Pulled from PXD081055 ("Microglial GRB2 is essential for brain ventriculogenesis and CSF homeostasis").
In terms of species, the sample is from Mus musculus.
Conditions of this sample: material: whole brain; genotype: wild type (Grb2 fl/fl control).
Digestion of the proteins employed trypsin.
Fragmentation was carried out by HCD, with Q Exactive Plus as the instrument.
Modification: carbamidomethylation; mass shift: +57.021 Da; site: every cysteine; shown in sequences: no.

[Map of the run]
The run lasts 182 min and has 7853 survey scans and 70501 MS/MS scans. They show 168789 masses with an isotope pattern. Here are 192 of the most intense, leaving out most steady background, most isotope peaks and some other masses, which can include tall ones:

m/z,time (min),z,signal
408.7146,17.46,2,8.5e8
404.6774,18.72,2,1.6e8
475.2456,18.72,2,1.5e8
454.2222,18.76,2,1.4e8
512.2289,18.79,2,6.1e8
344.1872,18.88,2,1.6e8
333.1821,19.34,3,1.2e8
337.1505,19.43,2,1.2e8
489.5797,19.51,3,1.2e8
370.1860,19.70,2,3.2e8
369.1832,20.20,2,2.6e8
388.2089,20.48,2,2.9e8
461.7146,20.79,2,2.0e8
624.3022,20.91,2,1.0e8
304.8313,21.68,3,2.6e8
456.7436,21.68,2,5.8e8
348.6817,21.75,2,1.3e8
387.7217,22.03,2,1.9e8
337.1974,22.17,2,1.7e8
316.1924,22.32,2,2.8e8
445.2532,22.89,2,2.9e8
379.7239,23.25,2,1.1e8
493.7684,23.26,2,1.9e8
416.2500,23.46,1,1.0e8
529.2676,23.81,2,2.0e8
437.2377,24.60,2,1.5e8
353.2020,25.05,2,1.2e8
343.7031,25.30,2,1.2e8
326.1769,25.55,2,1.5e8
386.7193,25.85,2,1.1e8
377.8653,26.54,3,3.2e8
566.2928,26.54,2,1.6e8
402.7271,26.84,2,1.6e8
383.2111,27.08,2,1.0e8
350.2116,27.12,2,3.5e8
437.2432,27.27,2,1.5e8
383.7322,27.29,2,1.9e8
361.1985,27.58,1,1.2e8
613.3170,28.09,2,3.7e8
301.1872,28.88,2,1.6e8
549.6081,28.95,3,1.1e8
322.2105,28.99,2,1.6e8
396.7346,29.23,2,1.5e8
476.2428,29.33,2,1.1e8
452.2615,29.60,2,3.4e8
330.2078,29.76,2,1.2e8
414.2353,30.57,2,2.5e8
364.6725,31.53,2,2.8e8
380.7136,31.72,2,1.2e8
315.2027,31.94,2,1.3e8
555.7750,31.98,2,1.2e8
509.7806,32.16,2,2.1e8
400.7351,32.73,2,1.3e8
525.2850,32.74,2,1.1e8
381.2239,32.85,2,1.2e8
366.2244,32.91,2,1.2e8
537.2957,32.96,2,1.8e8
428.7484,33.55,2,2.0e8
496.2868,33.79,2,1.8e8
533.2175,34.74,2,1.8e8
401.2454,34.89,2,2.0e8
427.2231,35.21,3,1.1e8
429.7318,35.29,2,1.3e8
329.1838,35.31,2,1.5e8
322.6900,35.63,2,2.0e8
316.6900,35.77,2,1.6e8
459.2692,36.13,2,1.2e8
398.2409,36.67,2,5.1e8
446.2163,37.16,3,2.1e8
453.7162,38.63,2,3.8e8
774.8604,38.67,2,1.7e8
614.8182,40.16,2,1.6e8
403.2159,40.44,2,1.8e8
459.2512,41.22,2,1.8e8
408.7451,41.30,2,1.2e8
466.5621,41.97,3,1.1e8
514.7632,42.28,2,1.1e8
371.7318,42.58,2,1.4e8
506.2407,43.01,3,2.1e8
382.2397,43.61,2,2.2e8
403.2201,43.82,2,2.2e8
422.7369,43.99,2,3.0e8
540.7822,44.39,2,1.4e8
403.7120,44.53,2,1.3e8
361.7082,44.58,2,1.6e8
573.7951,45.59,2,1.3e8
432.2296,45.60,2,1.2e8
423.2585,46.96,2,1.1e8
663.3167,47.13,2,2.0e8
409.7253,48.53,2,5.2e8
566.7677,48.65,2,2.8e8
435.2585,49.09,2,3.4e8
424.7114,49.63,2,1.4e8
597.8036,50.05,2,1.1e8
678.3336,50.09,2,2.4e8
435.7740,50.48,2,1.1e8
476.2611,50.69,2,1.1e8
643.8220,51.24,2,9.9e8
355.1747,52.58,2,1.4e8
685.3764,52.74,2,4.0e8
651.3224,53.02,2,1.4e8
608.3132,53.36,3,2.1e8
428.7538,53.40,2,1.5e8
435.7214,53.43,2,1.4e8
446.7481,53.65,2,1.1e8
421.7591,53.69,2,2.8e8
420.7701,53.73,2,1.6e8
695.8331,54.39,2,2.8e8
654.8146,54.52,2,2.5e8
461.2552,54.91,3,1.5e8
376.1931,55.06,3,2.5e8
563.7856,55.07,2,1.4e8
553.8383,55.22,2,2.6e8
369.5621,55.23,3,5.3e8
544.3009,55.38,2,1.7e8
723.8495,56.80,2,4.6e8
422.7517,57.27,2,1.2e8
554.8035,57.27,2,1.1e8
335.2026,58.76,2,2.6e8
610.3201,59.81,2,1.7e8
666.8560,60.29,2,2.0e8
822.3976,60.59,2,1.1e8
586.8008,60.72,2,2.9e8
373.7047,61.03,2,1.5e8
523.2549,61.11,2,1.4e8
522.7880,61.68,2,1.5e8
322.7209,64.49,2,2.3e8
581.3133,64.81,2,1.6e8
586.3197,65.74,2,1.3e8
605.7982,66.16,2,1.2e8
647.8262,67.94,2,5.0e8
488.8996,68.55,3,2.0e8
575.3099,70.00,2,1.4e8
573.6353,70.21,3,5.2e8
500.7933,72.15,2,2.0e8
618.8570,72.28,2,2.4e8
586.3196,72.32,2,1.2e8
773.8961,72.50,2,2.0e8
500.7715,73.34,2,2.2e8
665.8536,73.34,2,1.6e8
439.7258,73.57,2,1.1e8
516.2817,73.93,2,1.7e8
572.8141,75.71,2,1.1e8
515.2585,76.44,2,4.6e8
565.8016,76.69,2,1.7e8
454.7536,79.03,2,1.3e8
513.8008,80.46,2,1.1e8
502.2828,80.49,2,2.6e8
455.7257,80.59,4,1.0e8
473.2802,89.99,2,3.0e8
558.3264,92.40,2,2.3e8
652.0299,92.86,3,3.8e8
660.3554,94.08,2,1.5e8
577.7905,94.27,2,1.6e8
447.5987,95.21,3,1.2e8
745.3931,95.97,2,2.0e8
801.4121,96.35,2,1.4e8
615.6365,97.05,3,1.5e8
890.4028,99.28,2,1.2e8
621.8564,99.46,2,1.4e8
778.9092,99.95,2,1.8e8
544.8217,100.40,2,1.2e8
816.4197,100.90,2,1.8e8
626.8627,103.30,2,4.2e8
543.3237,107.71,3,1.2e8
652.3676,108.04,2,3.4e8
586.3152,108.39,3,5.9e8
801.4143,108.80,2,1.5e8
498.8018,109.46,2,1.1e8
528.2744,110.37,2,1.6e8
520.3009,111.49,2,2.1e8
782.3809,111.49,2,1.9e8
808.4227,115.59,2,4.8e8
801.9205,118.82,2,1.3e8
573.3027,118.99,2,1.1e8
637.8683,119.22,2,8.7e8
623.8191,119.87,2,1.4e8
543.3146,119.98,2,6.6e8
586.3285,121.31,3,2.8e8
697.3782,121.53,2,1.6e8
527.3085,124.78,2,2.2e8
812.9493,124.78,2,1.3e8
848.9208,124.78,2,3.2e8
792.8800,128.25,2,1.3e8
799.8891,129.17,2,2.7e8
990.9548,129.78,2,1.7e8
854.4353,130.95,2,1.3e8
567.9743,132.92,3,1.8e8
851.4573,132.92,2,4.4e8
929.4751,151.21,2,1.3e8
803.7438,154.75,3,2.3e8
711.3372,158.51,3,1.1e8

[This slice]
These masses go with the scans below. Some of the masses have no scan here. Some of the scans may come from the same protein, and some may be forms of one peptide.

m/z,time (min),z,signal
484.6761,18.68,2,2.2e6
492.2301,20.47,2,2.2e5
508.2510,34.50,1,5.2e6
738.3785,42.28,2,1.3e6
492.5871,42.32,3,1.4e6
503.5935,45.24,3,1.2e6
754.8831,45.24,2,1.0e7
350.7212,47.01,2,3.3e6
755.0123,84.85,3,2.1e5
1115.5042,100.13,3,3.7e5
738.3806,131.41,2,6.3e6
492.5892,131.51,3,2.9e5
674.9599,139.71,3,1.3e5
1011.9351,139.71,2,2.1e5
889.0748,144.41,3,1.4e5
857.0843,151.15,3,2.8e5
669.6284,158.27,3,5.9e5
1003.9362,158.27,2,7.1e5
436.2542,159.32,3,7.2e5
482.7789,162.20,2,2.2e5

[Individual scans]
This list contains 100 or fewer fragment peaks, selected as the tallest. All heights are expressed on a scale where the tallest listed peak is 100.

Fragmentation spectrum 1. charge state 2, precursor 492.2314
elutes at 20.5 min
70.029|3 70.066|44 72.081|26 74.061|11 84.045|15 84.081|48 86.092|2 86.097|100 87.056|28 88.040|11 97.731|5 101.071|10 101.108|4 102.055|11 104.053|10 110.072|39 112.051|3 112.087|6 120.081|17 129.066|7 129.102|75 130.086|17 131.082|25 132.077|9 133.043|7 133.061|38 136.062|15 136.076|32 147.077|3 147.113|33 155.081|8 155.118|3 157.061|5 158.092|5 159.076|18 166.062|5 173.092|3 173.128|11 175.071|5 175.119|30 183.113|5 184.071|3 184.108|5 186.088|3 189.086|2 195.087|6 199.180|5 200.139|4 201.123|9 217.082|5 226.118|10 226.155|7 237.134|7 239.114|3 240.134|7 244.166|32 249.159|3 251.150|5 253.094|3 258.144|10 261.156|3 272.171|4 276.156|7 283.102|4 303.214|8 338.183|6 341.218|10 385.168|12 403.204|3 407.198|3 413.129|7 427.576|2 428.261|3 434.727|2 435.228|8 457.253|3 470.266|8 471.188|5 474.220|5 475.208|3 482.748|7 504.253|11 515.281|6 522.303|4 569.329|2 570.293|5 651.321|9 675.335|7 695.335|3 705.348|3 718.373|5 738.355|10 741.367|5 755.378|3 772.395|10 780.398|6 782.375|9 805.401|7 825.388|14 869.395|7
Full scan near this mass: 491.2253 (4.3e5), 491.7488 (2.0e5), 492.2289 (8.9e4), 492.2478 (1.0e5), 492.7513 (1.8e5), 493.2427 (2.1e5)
Proposed sequence: SASSFTNNR
Confidence in the match: 0.90
Alternative assignments: -
Source protein: Sorting nexin-16 (Snx16, Q8C080)
Peak assignments: 175.119 -> y1+ +R | 403.204 -> y3+ +NN | 504.253 -> y4+ +T | 651.321 -> y5+ +F | 738.355 -> y6+ +S | 825.388 -> y7+ +S | 159.076 -> b2+ +SA | 158.092 -> y1-NH3+ | 131.082 -> a2+ | 74.061 -> immonium T | 87.056 -> immonium N | 112.087 -> immonium R-NH3 | 120.081 -> immonium F

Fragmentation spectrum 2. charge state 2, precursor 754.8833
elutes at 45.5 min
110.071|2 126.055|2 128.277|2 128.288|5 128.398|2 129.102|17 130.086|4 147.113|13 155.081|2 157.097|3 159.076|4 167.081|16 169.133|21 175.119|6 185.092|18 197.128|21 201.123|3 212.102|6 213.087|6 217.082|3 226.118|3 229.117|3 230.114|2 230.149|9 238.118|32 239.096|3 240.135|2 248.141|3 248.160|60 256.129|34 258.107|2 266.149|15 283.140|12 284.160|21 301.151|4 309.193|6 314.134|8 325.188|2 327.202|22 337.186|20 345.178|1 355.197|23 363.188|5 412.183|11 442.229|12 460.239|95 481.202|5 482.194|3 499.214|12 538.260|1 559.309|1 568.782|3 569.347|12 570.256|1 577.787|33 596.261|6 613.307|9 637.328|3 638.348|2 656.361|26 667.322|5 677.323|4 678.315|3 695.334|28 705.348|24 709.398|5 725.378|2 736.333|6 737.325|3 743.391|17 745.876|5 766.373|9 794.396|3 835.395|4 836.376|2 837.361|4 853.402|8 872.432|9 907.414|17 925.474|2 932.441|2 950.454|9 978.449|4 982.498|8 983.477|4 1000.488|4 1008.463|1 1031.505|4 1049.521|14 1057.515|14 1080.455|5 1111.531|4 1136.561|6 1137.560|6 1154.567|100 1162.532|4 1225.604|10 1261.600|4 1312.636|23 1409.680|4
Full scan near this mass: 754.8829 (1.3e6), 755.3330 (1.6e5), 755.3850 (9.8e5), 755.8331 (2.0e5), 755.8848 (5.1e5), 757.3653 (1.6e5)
Proposed sequence: VPSAPGQESPVPDTK
Confidence in the match: 0.99
Alternative assignments: -
Source protein: Microtubule-associated protein 1A (Map1a, Q9QYR6)
Peak assignments: 147.113 -> y1+ +K | 248.160 -> y2+ +T | 363.188 -> y3+ +D | 460.239 -> y4+ +P | 559.309 -> y5+ +V | 656.361 -> y6+ +P | 743.391 -> y7+ +S | 872.432 -> y8+ +E | 1000.488 -> y9+ +Q | 1057.515 -> y10+ +G | 1154.567 -> y11+ +P | 577.787 -> y11++ | 1225.604 -> y12+ +A | 613.307 -> y12++ | 1312.636 -> y13+ +S | 1409.680 -> y14+ +P | 705.348 -> y14++ | 197.128 -> b2+ +VP | 284.160 -> b3+ +S | 355.197 -> b4+ +A | 637.328 -> b7+ +PGQ | 766.373 -> b8+ +E | 853.402 -> b9+ +S | 950.454 -> b10+ +P | 1049.521 -> b11+ +V | 1261.600 -> b13+ +PD | 129.102 -> y1-H2O+ | 130.086 -> y1-NH3+ | 230.149 -> y2-H2O+ | 345.178 -> y3-H2O+ | 442.229 -> y4-H2O+ | 638.348 -> y6-H2O+ | 725.378 -> y7-H2O+ | 1136.561 -> y11-H2O+ | 568.782 -> y11-H2O++ | 266.149 -> b3-H2O+ | 337.186 -> b4-H2O+ | 835.395 -> b9-H2O+ | 836.376 -> b9-NH3+ | 932.441 -> b10-H2O+ | 1031.505 -> b11-H2O+ | 169.133 -> a2+ | 327.202 -> a4+ | 745.876 -> parent-H2O++ | 155.081 -> internal PG | 157.097 -> internal PS-CO | 159.076 -> internal SA | 167.081 -> internal PS-H2O | 185.092 -> internal PS | 213.087 -> internal PD | 217.082 -> internal ES | 226.118 -> internal APG | 230.114 -> internal QE-CO | 238.118 -> internal PSA-H2O | 256.129 -> internal PSA | 258.107 -> internal QE | 283.140 -> internal PGQ | 314.134 -> internal ESP | 412.183 -> internal PGQE | 499.214 -> internal PGQES | 538.260 -> internal PSAPGQ | 1137.560 -> y11-H2O+ isotope

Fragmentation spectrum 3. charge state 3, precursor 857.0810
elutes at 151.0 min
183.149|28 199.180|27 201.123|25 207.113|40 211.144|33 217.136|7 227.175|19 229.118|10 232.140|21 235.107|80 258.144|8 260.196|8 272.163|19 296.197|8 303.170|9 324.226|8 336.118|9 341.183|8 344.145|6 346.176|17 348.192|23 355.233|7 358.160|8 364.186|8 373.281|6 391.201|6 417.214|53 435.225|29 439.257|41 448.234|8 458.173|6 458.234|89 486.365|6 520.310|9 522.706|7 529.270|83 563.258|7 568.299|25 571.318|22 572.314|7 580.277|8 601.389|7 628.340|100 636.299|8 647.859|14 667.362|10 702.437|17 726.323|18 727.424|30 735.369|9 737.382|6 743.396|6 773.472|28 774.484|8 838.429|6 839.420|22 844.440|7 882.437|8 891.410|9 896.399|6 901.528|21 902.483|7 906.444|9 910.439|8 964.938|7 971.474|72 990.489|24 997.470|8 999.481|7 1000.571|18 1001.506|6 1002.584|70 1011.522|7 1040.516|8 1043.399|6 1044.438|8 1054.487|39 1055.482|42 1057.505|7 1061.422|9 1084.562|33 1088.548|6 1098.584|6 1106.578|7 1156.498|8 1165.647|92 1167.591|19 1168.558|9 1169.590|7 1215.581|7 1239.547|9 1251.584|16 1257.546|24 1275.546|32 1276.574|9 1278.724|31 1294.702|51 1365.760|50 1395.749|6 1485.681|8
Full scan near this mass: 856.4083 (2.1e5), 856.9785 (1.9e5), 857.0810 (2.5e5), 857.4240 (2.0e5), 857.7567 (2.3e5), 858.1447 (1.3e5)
Proposed sequence: TGLCSPEDNSLTPLLDEVVAPEGR
Confidence in the match: 0.90
Alternative assignments: -
Source protein: Protein FAM171A2 (Fam171a2, A2A699)
Peak assignments: 232.140 -> y2+ +GR | 458.234 -> y4+ +PE | 529.270 -> y5+ +A | 628.340 -> y6+ +V | 971.474 -> y9+ +DEV | 1084.562 -> y10+ +L | 1294.702 -> y12+ +PL | 647.859 -> y12++ | 1395.749 -> y13+ +T | 272.163 -> b3+ +TGL | 1061.422 -> b10+ | 1275.546 -> b12+ +LT | 1485.681 -> b14+ +PL | 838.429 -> y8-H2O+ | 839.420 -> y8-NH3+ | 1043.399 -> b10-H2O+ | 1156.498 -> b11-H2O+ | 1257.546 -> b12-H2O+ | 324.226 -> internal PLL | 344.145 -> internal DEV | 358.160 -> internal LDE | 439.257 -> internal PLLD | 568.299 -> internal PLLDE | 667.362 -> internal PLLDEV

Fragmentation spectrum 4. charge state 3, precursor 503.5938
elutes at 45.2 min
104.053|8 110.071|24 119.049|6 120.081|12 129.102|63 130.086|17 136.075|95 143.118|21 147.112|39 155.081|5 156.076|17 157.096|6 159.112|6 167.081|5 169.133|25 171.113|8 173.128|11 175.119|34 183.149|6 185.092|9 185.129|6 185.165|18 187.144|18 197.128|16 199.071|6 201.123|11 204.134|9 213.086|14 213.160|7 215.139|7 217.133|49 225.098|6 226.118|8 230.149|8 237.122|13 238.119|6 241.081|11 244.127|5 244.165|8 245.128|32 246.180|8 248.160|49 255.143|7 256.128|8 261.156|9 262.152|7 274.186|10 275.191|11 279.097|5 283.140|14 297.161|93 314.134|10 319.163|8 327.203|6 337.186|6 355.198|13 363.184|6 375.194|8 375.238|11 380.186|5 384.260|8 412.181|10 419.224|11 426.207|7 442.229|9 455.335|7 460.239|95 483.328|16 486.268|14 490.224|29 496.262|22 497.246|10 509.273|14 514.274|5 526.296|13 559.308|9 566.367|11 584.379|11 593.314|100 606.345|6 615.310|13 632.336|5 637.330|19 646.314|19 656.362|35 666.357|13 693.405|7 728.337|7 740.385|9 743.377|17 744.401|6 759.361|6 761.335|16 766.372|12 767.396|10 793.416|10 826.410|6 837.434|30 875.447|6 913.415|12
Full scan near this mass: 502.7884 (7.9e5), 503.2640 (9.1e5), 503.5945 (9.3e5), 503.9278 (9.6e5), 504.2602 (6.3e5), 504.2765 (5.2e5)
Same neutral mass as scan 2, at another charge and at about the same time. Recurring here: that scan's b7+, b8+, y1+, y2+, y3+, y4+, y5+ and y6+.
Proposed sequence: VPSAPGQESPVPDTK
Confidence in the match: 0.99
Alternative assignments: -
Source protein: Microtubule-associated protein 1A (Map1a, Q9QYR6)
Peak assignments: 147.112 -> y1+ +K | 248.160 -> y2+ +T | 363.184 -> y3+ +D | 460.239 -> y4+ +P | 559.308 -> y5+ +V | 656.362 -> y6+ +P | 197.128 -> b2+ +VP | 355.198 -> b4+ +SA | 509.273 -> b6+ +PG | 637.330 -> b7+ +Q | 766.372 -> b8+ +E | 129.102 -> y1-H2O+ | 130.086 -> y1-NH3+ | 230.149 -> y2-H2O+ | 442.229 -> y4-H2O+ | 337.186 -> b4-H2O+ | 169.133 -> a2+ | 327.203 -> a4+ | 226.118 -> internal APG | 238.119 -> internal PSA-H2O | 256.128 -> internal PSA | 283.140 -> internal PGQ | 314.134 -> internal ESP | 412.181 -> internal PGQE

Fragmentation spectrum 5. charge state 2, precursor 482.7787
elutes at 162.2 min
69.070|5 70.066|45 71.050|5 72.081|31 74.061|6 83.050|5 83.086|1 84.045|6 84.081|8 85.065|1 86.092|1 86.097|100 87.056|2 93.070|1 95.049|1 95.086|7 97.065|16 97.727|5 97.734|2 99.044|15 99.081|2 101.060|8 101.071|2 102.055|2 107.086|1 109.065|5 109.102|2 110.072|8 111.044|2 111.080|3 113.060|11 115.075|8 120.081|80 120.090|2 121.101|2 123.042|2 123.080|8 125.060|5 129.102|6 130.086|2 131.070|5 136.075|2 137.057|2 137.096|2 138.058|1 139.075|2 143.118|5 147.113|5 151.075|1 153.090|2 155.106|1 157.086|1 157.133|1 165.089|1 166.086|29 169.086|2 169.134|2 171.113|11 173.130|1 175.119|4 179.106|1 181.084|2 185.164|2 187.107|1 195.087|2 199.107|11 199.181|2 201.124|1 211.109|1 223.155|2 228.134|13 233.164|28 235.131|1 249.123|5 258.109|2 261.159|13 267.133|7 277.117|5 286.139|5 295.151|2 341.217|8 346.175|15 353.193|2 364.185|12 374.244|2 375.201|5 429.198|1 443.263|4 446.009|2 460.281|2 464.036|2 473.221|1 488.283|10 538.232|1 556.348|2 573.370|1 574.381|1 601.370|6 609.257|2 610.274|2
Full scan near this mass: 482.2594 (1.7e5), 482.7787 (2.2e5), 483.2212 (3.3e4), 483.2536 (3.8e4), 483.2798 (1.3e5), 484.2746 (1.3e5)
Proposed sequence: FILNLPTF
Confidence in the match: 0.98
Alternative assignments: -
Source protein: Proteasome subunit beta type-2 (Psmb2, Q9R1P3)
Peak assignments: 166.086 -> y1+ +F | 267.133 -> y2+ +T | 364.185 -> y3+ +P | 261.159 -> b2+ +FI | 374.244 -> b3+ +L | 488.283 -> b4+ +N | 601.370 -> b5+ +L | 249.123 -> y2-H2O+ | 346.175 -> y3-H2O+ | 233.164 -> a2+ | 573.370 -> a5+ | 171.113 -> internal PT-CO | 199.107 -> internal PT | 228.134 -> internal LN | 341.217 -> internal ILN | 70.066 -> immonium P | 74.061 -> immonium T | 86.097 -> immonium L/I | 87.056 -> immonium N | 120.081 -> immonium F

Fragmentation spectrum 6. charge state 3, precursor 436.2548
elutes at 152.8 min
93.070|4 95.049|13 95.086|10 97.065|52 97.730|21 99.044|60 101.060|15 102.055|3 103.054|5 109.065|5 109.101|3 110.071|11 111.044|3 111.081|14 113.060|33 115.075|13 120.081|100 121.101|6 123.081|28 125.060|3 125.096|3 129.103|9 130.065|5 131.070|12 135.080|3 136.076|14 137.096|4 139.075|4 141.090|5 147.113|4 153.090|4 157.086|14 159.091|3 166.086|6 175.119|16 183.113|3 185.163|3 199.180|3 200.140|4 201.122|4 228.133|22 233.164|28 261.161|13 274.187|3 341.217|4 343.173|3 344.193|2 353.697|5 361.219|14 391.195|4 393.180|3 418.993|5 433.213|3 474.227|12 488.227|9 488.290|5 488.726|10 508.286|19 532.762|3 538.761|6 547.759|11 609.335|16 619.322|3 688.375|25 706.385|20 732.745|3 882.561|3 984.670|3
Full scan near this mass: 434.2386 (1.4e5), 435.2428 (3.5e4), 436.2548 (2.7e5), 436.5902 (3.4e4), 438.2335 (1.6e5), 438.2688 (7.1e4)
Relative to scan 5, this peptide measures about 342.20 Da heavier. Recurring here: that scan's b2+ and b4+. Shifted by that mass: that scan's y1+ to 508.286 (y4+ here), y2+ to 609.335 (y5+ here), y3+ to 706.385 (y6+ here).
Proposed sequence: FILNLPTFSVR
Confidence in the match: 0.99
Alternative assignments: -
Source protein: Proteasome subunit beta type-2 (Psmb2, Q9R1P3)
Peak assignments: 175.119 -> y1+ +R | 274.187 -> y2+ +V | 361.219 -> y3+ +S | 508.286 -> y4+ +F | 609.335 -> y5+ +T | 706.385 -> y6+ +P | 353.697 -> y6++ | 261.161 -> b2+ +FI | 488.290 -> b4+ +LN | 344.193 -> y3-NH3+ | 688.375 -> y6-H2O+ | 233.164 -> a2+ | 341.217 -> internal ILN | 120.081 -> immonium F

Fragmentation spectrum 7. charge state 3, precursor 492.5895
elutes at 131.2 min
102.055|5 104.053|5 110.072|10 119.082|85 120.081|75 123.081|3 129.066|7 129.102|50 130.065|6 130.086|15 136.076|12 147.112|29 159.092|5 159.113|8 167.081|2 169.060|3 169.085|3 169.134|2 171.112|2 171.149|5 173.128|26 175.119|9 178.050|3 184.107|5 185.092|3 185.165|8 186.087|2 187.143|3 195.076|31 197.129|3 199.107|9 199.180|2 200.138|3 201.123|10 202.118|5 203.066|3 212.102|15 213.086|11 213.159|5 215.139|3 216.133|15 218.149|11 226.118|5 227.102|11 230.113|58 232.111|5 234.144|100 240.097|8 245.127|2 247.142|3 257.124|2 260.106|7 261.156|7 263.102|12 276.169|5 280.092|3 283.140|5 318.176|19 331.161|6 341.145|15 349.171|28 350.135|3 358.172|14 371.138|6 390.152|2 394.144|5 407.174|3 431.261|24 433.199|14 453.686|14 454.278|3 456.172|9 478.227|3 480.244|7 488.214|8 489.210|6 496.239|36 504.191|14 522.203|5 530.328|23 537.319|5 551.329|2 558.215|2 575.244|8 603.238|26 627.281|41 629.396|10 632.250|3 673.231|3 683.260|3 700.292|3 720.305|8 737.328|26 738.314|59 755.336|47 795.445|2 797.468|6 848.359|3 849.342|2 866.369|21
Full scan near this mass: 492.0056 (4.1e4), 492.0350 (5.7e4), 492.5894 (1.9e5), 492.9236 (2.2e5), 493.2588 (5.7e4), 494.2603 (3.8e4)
Proposed sequence: DPENFPFVVLGNK
Confidence in the match: 0.99
Alternative assignments: -
Source protein: Ras-related protein Rab-7a (Rab7a, P51150)
Peak assignments: 147.112 -> y1+ +K | 261.156 -> y2+ +N | 318.176 -> y3+ +G | 431.261 -> y4+ +L | 216.133 -> y4++ | 530.328 -> y5+ +V | 629.396 -> y6+ +V | 213.086 -> b2+ +DP | 456.172 -> b4+ +EN | 603.238 -> b5+ +F | 700.292 -> b6+ +P | 129.102 -> y1-H2O+ | 130.086 -> y1-NH3+ | 195.076 -> b2-H2O+ | 683.260 -> b6-NH3+ | 185.092 -> a2+ | 575.244 -> a5+ | 341.145 -> internal PEN | 488.214 -> internal PENF | 102.055 -> immonium E | 120.081 -> immonium F

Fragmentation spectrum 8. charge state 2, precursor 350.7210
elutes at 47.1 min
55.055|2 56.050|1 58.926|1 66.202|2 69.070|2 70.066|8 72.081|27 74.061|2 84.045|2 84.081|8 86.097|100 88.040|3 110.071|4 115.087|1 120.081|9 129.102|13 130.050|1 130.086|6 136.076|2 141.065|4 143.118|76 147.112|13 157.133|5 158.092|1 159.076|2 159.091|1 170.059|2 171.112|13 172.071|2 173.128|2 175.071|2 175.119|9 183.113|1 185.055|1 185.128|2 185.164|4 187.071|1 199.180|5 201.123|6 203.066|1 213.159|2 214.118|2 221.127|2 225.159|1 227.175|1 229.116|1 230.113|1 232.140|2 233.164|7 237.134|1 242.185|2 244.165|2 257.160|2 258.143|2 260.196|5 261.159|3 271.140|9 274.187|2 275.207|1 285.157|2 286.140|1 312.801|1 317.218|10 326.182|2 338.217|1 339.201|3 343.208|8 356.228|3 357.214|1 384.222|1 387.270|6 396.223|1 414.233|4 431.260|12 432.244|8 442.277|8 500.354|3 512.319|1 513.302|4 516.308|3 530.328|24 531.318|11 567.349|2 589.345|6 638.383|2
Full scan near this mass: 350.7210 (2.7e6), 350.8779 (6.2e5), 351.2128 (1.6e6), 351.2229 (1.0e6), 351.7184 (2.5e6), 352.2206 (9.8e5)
Proposed sequence: GLVNGLK
Confidence in the match: 0.99
Alternative assignments: -
Source protein: Microtubule-associated protein 1A (Map1a, Q9QYR6)
Peak assignments: 147.112 -> y1+ +K | 260.196 -> y2+ +L | 317.218 -> y3+ +G | 431.260 -> y4+ +N | 530.328 -> y5+ +V | 171.112 -> b2+ +GL | 384.222 -> b4+ +VN | 129.102 -> y1-H2O+ | 130.086 -> y1-NH3+ | 414.233 -> y4-NH3+ | 513.302 -> y5-NH3+ | 143.118 -> a2+ | 242.185 -> a3+ | 356.228 -> a4+ | 172.071 -> internal NG | 185.164 -> internal LV-CO | 213.159 -> internal LV | 214.118 -> internal VN | 271.140 -> internal VNG | 285.157 -> internal NGL | 72.081 -> immonium V | 84.081 -> immonium K-NH3 | 86.097 -> immonium L/I

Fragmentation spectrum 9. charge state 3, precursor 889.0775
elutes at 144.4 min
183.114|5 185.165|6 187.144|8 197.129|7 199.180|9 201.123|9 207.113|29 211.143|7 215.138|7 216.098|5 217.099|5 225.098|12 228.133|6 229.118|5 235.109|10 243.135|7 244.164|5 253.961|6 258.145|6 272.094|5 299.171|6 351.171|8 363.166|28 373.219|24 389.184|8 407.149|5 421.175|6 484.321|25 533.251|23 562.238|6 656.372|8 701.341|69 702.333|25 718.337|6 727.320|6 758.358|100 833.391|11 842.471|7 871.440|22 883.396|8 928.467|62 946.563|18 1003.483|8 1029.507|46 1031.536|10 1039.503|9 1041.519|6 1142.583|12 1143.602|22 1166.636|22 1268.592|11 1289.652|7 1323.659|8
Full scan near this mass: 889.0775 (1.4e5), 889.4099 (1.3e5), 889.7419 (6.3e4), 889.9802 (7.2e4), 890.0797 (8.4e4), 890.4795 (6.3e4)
Proposed sequence: SFQYADIYEQMM[Oxidation]LTGLGPACPTR
Confidence in the match: 0.65
Alternative assignments: SFQYADIYEQM[Oxidation]MLTGLGPACPTR (0.35)
Source protein: Microtubule-associated protein 1A (Map1a, Q9QYR6)
Peak assignments for the leading candidate: 373.219 -> y3+ +PTR | 533.251 -> y4+ +C | 701.341 -> y6+ +PA | 351.171 -> y6++ | 758.358 -> y7+ +G | 871.440 -> y8+ +L | 928.467 -> y9+ +G | 1029.507 -> y10+ +T | 1142.583 -> y11+ +L | 1289.652 -> y12+ +M[Oxidation] | 235.109 -> b2+ +SF | 363.166 -> b3+ +Q | 702.333 -> y13-NH3++ | 217.099 -> b2-H2O+ | 207.113 -> a2+ | 883.396 -> parent-NH3+++ | 187.144 -> internal LT-CO | 197.129 -> internal LT-H2O | 201.123 -> internal DI-CO | 215.138 -> internal LT | 228.133 -> internal GLG | 229.118 -> internal DI

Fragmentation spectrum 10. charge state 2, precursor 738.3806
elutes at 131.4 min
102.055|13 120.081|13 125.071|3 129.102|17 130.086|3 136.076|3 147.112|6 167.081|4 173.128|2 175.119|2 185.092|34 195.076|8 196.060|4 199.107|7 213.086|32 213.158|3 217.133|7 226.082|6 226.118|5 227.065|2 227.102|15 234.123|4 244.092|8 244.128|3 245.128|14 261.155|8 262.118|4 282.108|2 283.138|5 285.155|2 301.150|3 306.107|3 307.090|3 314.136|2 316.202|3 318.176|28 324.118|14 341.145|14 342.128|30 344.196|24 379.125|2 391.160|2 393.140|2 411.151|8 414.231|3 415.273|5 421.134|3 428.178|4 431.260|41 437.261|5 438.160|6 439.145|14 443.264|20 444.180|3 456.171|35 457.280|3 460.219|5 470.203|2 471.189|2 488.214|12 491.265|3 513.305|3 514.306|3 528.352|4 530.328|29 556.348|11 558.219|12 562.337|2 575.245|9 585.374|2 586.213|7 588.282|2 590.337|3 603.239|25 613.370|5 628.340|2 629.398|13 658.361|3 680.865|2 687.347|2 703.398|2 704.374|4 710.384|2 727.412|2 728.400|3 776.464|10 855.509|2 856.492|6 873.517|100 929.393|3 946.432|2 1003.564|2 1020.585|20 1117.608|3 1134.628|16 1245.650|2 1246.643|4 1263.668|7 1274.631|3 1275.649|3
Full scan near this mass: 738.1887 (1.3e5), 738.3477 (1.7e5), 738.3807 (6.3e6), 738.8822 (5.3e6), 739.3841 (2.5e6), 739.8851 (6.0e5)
Same neutral mass as scan 7, in a different charge state and at about the same time. Shared peaks include that scan's b4+, b5+, y1+, y2+, y3+, y4+, y5+ and y6+.
Proposed sequence: DPENFPFVVLGNK
Confidence in the match: 0.99
Alternative assignments: -
Source protein: Ras-related protein Rab-7a (Rab7a, P51150)
Peak assignments: 147.112 -> y1+ +K | 261.155 -> y2+ +N | 318.176 -> y3+ +G | 431.260 -> y4+ +L | 530.328 -> y5+ +V | 629.398 -> y6+ +V | 776.464 -> y7+ +F | 873.517 -> y8+ +P | 437.261 -> y8++ | 1020.585 -> y9+ +F | 1134.628 -> y10+ +N | 1263.668 -> y11+ +E | 680.865 -> y12++ +P | 213.086 -> b2+ +DP | 342.128 -> b3+ +E | 456.171 -> b4+ +N | 603.239 -> b5+ +F | 946.432 -> b8+ +PFV | 129.102 -> y1-H2O+ | 130.086 -> y1-NH3+ | 244.128 -> y2-NH3+ | 301.150 -> y3-NH3+ | 414.231 -> y4-NH3+ | 513.305 -> y5-NH3+ | 856.492 -> y8-NH3+ | 1003.564 -> y9-NH3+ | 1117.608 -> y10-NH3+ | 1245.650 -> y11-H2O+ | 1246.643 -> y11-NH3+ | 195.076 -> b2-H2O+ | 324.118 -> b3-H2O+ | 438.160 -> b4-H2O+ | 439.145 -> b4-NH3+ | 586.213 -> b5-NH3+ | 929.393 -> b8-NH3+ | 185.092 -> a2+ | 314.136 -> a3+ | 428.178 -> a4+ | 575.245 -> a5+ | 199.107 -> internal PE-CO | 213.158 -> internal VL | 217.133 -> internal FP-CO | 226.082 -> internal EN-H2O | 227.102 -> internal PE | 234.123 -> internal NF-CO | 244.092 -> internal EN | 245.128 -> internal FP | 262.118 -> internal NF | 285.155 -> internal LGN | 341.145 -> internal PEN | 344.196 -> internal PFV | 391.160 -> internal ENF | 443.264 -> internal PFVV | 488.214 -> internal PENF | 491.265 -> internal FPFV | 556.348 -> internal PFVVL | 613.370 -> internal PFVVLG | 102.055 -> immonium E | 120.081 -> immonium F

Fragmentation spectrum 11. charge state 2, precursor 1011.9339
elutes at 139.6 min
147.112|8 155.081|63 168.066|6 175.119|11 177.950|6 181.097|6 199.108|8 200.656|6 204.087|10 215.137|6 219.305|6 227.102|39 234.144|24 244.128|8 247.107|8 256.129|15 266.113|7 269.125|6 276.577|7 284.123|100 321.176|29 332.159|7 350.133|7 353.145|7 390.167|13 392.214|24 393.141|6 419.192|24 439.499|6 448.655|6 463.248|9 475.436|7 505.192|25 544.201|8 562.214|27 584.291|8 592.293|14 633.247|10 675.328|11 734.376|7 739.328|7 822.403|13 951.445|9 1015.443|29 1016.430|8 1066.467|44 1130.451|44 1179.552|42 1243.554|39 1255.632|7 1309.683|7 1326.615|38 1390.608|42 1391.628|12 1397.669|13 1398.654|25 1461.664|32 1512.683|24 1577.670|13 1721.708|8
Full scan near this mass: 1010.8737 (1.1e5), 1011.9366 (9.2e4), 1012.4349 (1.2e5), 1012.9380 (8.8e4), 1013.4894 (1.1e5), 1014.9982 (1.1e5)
Proposed sequence: GPEYDAFLDEFM[Oxidation]EAASSK
Confidence in the match: 0.99
Alternative assignments: -
Source protein: NADP-dependent malic enzyme (Me1, P06801)
Peak assignments: 147.112 -> y1+ +K | 234.144 -> y2+ +S | 321.176 -> y3+ +S | 392.214 -> y4+ +A | 463.248 -> y5+ +A | 592.293 -> y6+ +E | 739.328 -> y7+ +M[Oxidation] | 1015.443 -> y9+ +EF | 1130.451 -> y10+ +D | 1243.554 -> y11+ +L | 1390.608 -> y12+ +F | 1461.664 -> y13+ +A | 155.081 -> b2+ +GP | 284.123 -> b3+ +E | 562.214 -> b5+ +YD | 633.247 -> b6+ +A | 675.328 -> y7-CH4SO+ | 822.403 -> y8-CH4SO+ | 951.445 -> y9-CH4SO+ | 1066.467 -> y10-CH4SO+ | 1179.552 -> y11-CH4SO+ | 1326.615 -> y12-CH4SO+ | 1512.683 -> y14-CH4SO+ | 1721.708 -> y15-H2O+ | 266.113 -> b3-H2O+ | 544.201 -> b5-H2O+ | 256.129 -> a3+ | 199.108 -> internal PE-CO | 227.102 -> internal PE | 350.133 -> internal YDA | 390.167 -> internal PEY | 505.192 -> internal PEYD

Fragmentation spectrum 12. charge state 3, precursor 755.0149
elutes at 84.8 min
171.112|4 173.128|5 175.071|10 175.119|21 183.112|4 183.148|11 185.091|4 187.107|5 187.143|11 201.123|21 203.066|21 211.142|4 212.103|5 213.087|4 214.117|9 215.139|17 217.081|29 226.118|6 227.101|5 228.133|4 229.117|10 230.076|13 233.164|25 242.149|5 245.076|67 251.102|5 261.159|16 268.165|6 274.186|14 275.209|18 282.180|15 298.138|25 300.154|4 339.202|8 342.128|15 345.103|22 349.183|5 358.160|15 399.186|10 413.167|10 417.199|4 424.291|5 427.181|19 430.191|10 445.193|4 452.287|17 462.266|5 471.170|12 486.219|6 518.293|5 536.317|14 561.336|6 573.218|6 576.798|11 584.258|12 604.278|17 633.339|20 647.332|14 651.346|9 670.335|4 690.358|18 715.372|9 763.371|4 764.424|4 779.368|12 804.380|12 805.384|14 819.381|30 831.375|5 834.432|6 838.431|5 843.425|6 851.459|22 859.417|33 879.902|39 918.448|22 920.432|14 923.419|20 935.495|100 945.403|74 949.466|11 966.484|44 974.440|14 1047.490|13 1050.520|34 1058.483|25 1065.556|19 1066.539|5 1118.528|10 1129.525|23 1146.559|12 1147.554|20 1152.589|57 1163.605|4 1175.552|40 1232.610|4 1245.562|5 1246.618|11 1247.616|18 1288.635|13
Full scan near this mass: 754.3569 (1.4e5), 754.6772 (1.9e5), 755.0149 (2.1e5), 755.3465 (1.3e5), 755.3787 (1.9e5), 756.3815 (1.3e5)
Proposed sequence: DSLTSPEDELGAEVGDEAGDKK selected as M+1
Confidence in the match: 0.99
Alternative assignments: -
Source protein: Protein FAM171A2 (Fam171a2, A2A699)
Peak assignments: 275.209 -> y2+ +KK | 518.293 -> y5+ +AGD | 647.332 -> y6+ +E | 819.381 -> y8+ +GD | 918.448 -> y9+ +V | 1047.490 -> y10+ +E | 1118.528 -> y11+ +A | 1175.552 -> y12+ +G | 1288.635 -> y13+ +L | 831.375 -> y16++ +EDE | 879.902 -> y17++ +P | 923.419 -> y18++ +S | 203.066 -> b2+ +DS | 417.199 -> b4+ +LT | 187.107 -> y3-NH3++ | 298.138 -> b3-H2O+ | 399.186 -> b4-H2O+ | 486.219 -> b5-H2O+ | 175.071 -> a2+ | 242.149 -> internal LGA | 300.154 -> internal ELG | 342.128 -> internal PED | 358.160 -> internal DEL | 471.170 -> internal PEDE | 584.258 -> internal PEDEL

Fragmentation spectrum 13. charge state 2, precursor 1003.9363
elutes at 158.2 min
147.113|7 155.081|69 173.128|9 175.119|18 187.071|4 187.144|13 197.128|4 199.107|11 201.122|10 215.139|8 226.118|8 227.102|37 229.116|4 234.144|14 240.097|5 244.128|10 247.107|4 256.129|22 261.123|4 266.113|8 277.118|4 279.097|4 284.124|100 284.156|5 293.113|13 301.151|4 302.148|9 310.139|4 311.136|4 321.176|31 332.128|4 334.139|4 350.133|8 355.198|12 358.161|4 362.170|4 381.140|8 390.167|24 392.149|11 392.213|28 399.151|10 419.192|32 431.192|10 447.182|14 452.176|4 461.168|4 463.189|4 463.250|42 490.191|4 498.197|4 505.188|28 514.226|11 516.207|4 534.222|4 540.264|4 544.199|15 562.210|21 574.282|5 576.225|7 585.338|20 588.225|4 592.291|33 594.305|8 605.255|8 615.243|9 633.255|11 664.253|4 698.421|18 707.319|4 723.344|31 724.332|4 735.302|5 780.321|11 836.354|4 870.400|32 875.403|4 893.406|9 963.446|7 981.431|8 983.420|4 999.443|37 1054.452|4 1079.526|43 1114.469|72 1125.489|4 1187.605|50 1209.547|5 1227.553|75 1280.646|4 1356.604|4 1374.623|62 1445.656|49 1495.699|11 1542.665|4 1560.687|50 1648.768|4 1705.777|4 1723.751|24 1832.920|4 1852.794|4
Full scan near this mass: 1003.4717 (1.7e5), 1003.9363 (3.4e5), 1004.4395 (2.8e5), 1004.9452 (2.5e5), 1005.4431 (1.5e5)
Compared with scan 11, the neutral mass is about 16.00 Da lighter. Recurring here: scan 11's b5+, b6+, y1+, y2+, y3+, y4+, y5+ and y6+. Shifted by that mass: scan 11's y9+ to 999.443, y10+ to 1114.469, y11+ to 1227.553, y12+ to 1374.623, y13+ to 1445.656.
Proposed sequence: GPEYDAFLDEFMEAASSK
Confidence in the match: 0.99
Alternative assignments: -
Source protein: NADP-dependent malic enzyme (Me1, P06801)
Peak assignments: 147.113 -> y1+ +K | 234.144 -> y2+ +S | 321.176 -> y3+ +S | 392.213 -> y4+ +A | 463.250 -> y5+ +A | 592.291 -> y6+ +E | 870.400 -> y8+ +FM | 999.443 -> y9+ +E | 1114.469 -> y10+ +D | 1227.553 -> y11+ +L | 1374.623 -> y12+ +F | 1445.656 -> y13+ +A | 1560.687 -> y14+ +D | 1723.751 -> y15+ +Y | 1852.794 -> y16+ +E | 155.081 -> b2+ +GP | 284.124 -> b3+ +E | 447.182 -> b4+ +Y | 562.210 -> b5+ +D | 633.255 -> b6+ +A | 780.321 -> b7+ +F | 893.406 -> b8+ +L | 574.282 -> y6-H2O+ | 981.431 -> y9-H2O+ | 1209.547 -> y11-H2O+ | 1356.604 -> y12-H2O+ | 1542.665 -> y14-H2O+ | 266.113 -> b3-H2O+ | 544.199 -> b5-H2O+ | 615.243 -> b6-H2O+ | 256.129 -> a3+ | 419.192 -> a4+ | 534.222 -> a5+ | 605.255 -> a6+ | 187.071 -> internal DA | 199.107 -> internal PE-CO | 201.122 -> internal LD-CO | 227.102 -> internal PE | 229.116 -> internal LD | 277.118 -> internal EF | 279.097 -> internal YD | 293.113 -> internal EY | 332.128 -> internal MEA | 334.139 -> internal DAF | 350.133 -> internal YDA | 358.161 -> internal LDE | 390.167 -> internal PEY | 505.188 -> internal PEYD | 576.225 -> internal PEYDA

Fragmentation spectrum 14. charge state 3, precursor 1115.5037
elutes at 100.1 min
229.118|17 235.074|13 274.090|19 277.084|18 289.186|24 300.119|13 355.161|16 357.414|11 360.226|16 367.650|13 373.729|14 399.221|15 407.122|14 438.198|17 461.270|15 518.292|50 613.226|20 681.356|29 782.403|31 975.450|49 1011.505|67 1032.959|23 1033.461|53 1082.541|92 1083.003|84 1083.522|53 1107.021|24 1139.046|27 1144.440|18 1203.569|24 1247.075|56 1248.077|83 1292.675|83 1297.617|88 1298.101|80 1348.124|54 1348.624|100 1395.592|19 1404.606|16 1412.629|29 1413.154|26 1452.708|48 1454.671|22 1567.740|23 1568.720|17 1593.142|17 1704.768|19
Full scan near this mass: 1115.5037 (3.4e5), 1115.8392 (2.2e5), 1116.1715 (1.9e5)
Proposed sequence: LDGSM[Oxidation]ETTSEIVDSASHDCPLATQTYGTAAAK selected as M+1
Confidence in the match: 0.99
Alternative assignments: -
Source protein: WD repeat domain phosphoinositide-interacting protein 2 (Wipi2, Q80W47)
Peak assignments: 289.186 -> y3+ +AAK | 360.226 -> y4+ +A | 461.270 -> y5+ +T | 518.292 -> y6+ +G | 681.356 -> y7+ +Y | 782.403 -> y8+ +T | 1011.505 -> y10+ +TQ | 1082.541 -> y11+ +A | 1292.675 -> y13+ +PL | 1452.708 -> y14+ +C | 1567.740 -> y15+ +D | 1704.768 -> y16+ +H | 975.450 -> y19++ +SAS | 1032.959 -> y20++ +D | 1139.046 -> y22++ +IV | 1203.569 -> y23++ +E | 1247.075 -> y24++ +S | 1297.617 -> y25++ +T | 1348.124 -> y26++ +T | 1412.629 -> y27++ +E | 229.118 -> b2+ +LD | 355.161 -> b4-H2O+ | 1404.606 -> b26-H2O++ | 235.074 -> internal SM[Oxidation] | 277.084 -> internal M[Oxidation]E | 407.122 -> internal DGSM[Oxidation] | 1033.461 -> y20++ isotope | 1348.624 -> y26++ isotope

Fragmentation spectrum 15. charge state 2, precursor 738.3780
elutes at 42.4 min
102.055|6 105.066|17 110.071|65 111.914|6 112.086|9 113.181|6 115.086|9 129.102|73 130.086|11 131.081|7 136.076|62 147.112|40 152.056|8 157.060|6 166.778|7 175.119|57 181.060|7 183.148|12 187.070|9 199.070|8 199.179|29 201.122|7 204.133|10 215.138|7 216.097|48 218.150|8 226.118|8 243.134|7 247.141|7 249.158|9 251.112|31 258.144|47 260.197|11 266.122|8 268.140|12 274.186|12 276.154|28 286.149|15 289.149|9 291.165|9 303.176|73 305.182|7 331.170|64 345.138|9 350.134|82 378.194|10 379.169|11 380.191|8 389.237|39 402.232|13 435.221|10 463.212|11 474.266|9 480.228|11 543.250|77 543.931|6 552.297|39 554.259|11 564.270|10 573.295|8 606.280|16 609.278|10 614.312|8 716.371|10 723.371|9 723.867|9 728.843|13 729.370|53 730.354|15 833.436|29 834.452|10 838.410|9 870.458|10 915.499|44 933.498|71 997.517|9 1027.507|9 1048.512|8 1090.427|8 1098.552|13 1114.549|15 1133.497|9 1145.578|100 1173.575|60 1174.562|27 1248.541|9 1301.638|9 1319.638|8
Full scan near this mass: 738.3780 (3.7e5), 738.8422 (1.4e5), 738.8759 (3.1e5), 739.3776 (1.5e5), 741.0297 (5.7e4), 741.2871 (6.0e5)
Proposed sequence: SSRPDTLLSSEQR
Confidence in the match: 0.99
Alternative assignments: -
Source protein: Microtubule-associated protein 1A (Map1a, Q9QYR6)
Peak assignments: 175.119 -> y1+ +R | 303.176 -> y2+ +Q | 606.280 -> y5+ +SSE | 933.498 -> y8+ +TLL | 1048.512 -> y9+ +D | 1145.578 -> y10+ +P | 573.295 -> y10++ | 331.170 -> b3+ +SSR | 543.250 -> b5+ +PD | 870.458 -> b8+ +TLL | 1173.575 -> b11+ +SSE | 1301.638 -> b12+ +Q | 286.149 -> y2-NH3+ | 915.499 -> y8-H2O+ | 157.060 -> b2-H2O+ | 1027.507 -> b10-NH3+ | 729.370 -> parent-H2O++ | 345.138 -> internal SEQ | 102.055 -> immonium E | 112.086 -> immonium R-NH3

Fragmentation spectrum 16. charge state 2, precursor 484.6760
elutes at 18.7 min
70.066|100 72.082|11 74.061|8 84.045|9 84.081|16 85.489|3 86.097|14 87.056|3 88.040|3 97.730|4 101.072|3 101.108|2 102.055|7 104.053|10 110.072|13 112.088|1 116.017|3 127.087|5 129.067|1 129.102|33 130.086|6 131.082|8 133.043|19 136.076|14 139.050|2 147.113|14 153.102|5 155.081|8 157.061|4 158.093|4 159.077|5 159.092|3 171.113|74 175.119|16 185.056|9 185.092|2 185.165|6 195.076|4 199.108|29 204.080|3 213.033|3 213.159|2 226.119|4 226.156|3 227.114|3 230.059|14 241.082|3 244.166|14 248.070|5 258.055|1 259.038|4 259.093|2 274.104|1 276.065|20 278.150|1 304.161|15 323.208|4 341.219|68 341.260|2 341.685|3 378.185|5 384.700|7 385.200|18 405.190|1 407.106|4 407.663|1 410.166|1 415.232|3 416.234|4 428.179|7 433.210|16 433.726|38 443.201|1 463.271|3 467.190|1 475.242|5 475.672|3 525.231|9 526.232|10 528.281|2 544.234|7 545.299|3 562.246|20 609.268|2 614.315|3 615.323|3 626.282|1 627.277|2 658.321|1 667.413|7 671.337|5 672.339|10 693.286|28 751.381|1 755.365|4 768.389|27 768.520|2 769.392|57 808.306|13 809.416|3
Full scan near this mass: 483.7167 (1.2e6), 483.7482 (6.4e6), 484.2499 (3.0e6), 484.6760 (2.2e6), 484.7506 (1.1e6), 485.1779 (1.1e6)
Proposed sequence: CDMEEER
Confidence in the match: 0.99
Alternative assignments: -
Source protein: Ras-related protein Rab-3B (Rab3b, Q9CZT8)
Peak assignments: 175.119 -> y1+ +R | 304.161 -> y2+ +E | 433.210 -> y3+ +E | 562.246 -> y4+ +E | 693.286 -> y5+ +M | 808.306 -> y6+ +D | 276.065 -> b2+ +CD | 407.106 -> b3+ +M | 158.093 -> y1-NH3+ | 544.234 -> y4-H2O+ | 258.055 -> b2-H2O+ | 133.043 -> a1+ | 248.070 -> a2+ | 475.672 -> parent-H2O++ | 84.045 -> immonium E-H2O | 88.040 -> immonium D | 102.055 -> immonium E | 104.053 -> immonium M | 112.088 -> immonium R-NH3
Further peaks fit a co-eluting peptide: TPPGSGEPPK (2+), giving 147.113 -> y1+ | 199.108 -> b2+ | 244.166 -> y2+ | 341.219 -> y3+ | 614.315 -> y6+ | 626.282 -> b7+ | 671.337 -> y7+ | 768.389 -> y8+

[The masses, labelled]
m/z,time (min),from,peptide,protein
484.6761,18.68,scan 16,CDMEEER,Rab3b
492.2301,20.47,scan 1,SASSFTNNR,Snx16
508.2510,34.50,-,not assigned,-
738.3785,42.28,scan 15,SSRPDTLLSSEQR,Map1a
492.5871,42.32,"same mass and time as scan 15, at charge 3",SSRPDTLLSSEQR,Map1a
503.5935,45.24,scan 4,VPSAPGQESPVPDTK,Map1a
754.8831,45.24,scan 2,VPSAPGQESPVPDTK,Map1a
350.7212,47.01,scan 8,GLVNGLK,Map1a
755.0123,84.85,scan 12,DSLTSPEDELGAEVGDEAGDKK selected as M+1,Fam171a2
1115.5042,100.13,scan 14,LDGSM[Oxidation]ETTSEIVDSASHDCPLATQTYGTAAAK selected as M+1,Wipi2
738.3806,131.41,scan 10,DPENFPFVVLGNK,Rab7a
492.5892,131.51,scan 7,DPENFPFVVLGNK,Rab7a
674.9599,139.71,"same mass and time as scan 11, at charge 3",GPEYDAFLDEFM[Oxidation]EAASSK,Me1
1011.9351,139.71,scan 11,GPEYDAFLDEFM[Oxidation]EAASSK,Me1
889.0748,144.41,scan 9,SFQYADIYEQMM[Oxidation]LTGLGPACPTR (site uncertain),Map1a
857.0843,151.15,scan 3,TGLCSPEDNSLTPLLDEVVAPEGR,Fam171a2
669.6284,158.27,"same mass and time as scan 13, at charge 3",GPEYDAFLDEFMEAASSK,Me1
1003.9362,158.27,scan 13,GPEYDAFLDEFMEAASSK,Me1
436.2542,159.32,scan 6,FILNLPTFSVR,Psmb2
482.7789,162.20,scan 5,FILNLPTF,Psmb2

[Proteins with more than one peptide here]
- Scans 2, 4, 8, 9 and 15: 4 peptides of Microtubule-associated protein 1A (Map1a, Q9QYR6). These scans cover residues 1781-1795, 1935-1957, 2378-2390 and 2642-2648 of its 2776 residues.
- Scans 3 and 12: 2 peptides of Protein FAM171A2 (Fam171a2, A2A699). These scans cover residues 735-758 and 784-805 of its 822 residues.
- Scans 5 and 6: 2 peptides of Proteasome subunit beta type-2 (Psmb2, Q9R1P3). These scans cover residues 171-181 of its 201 residues.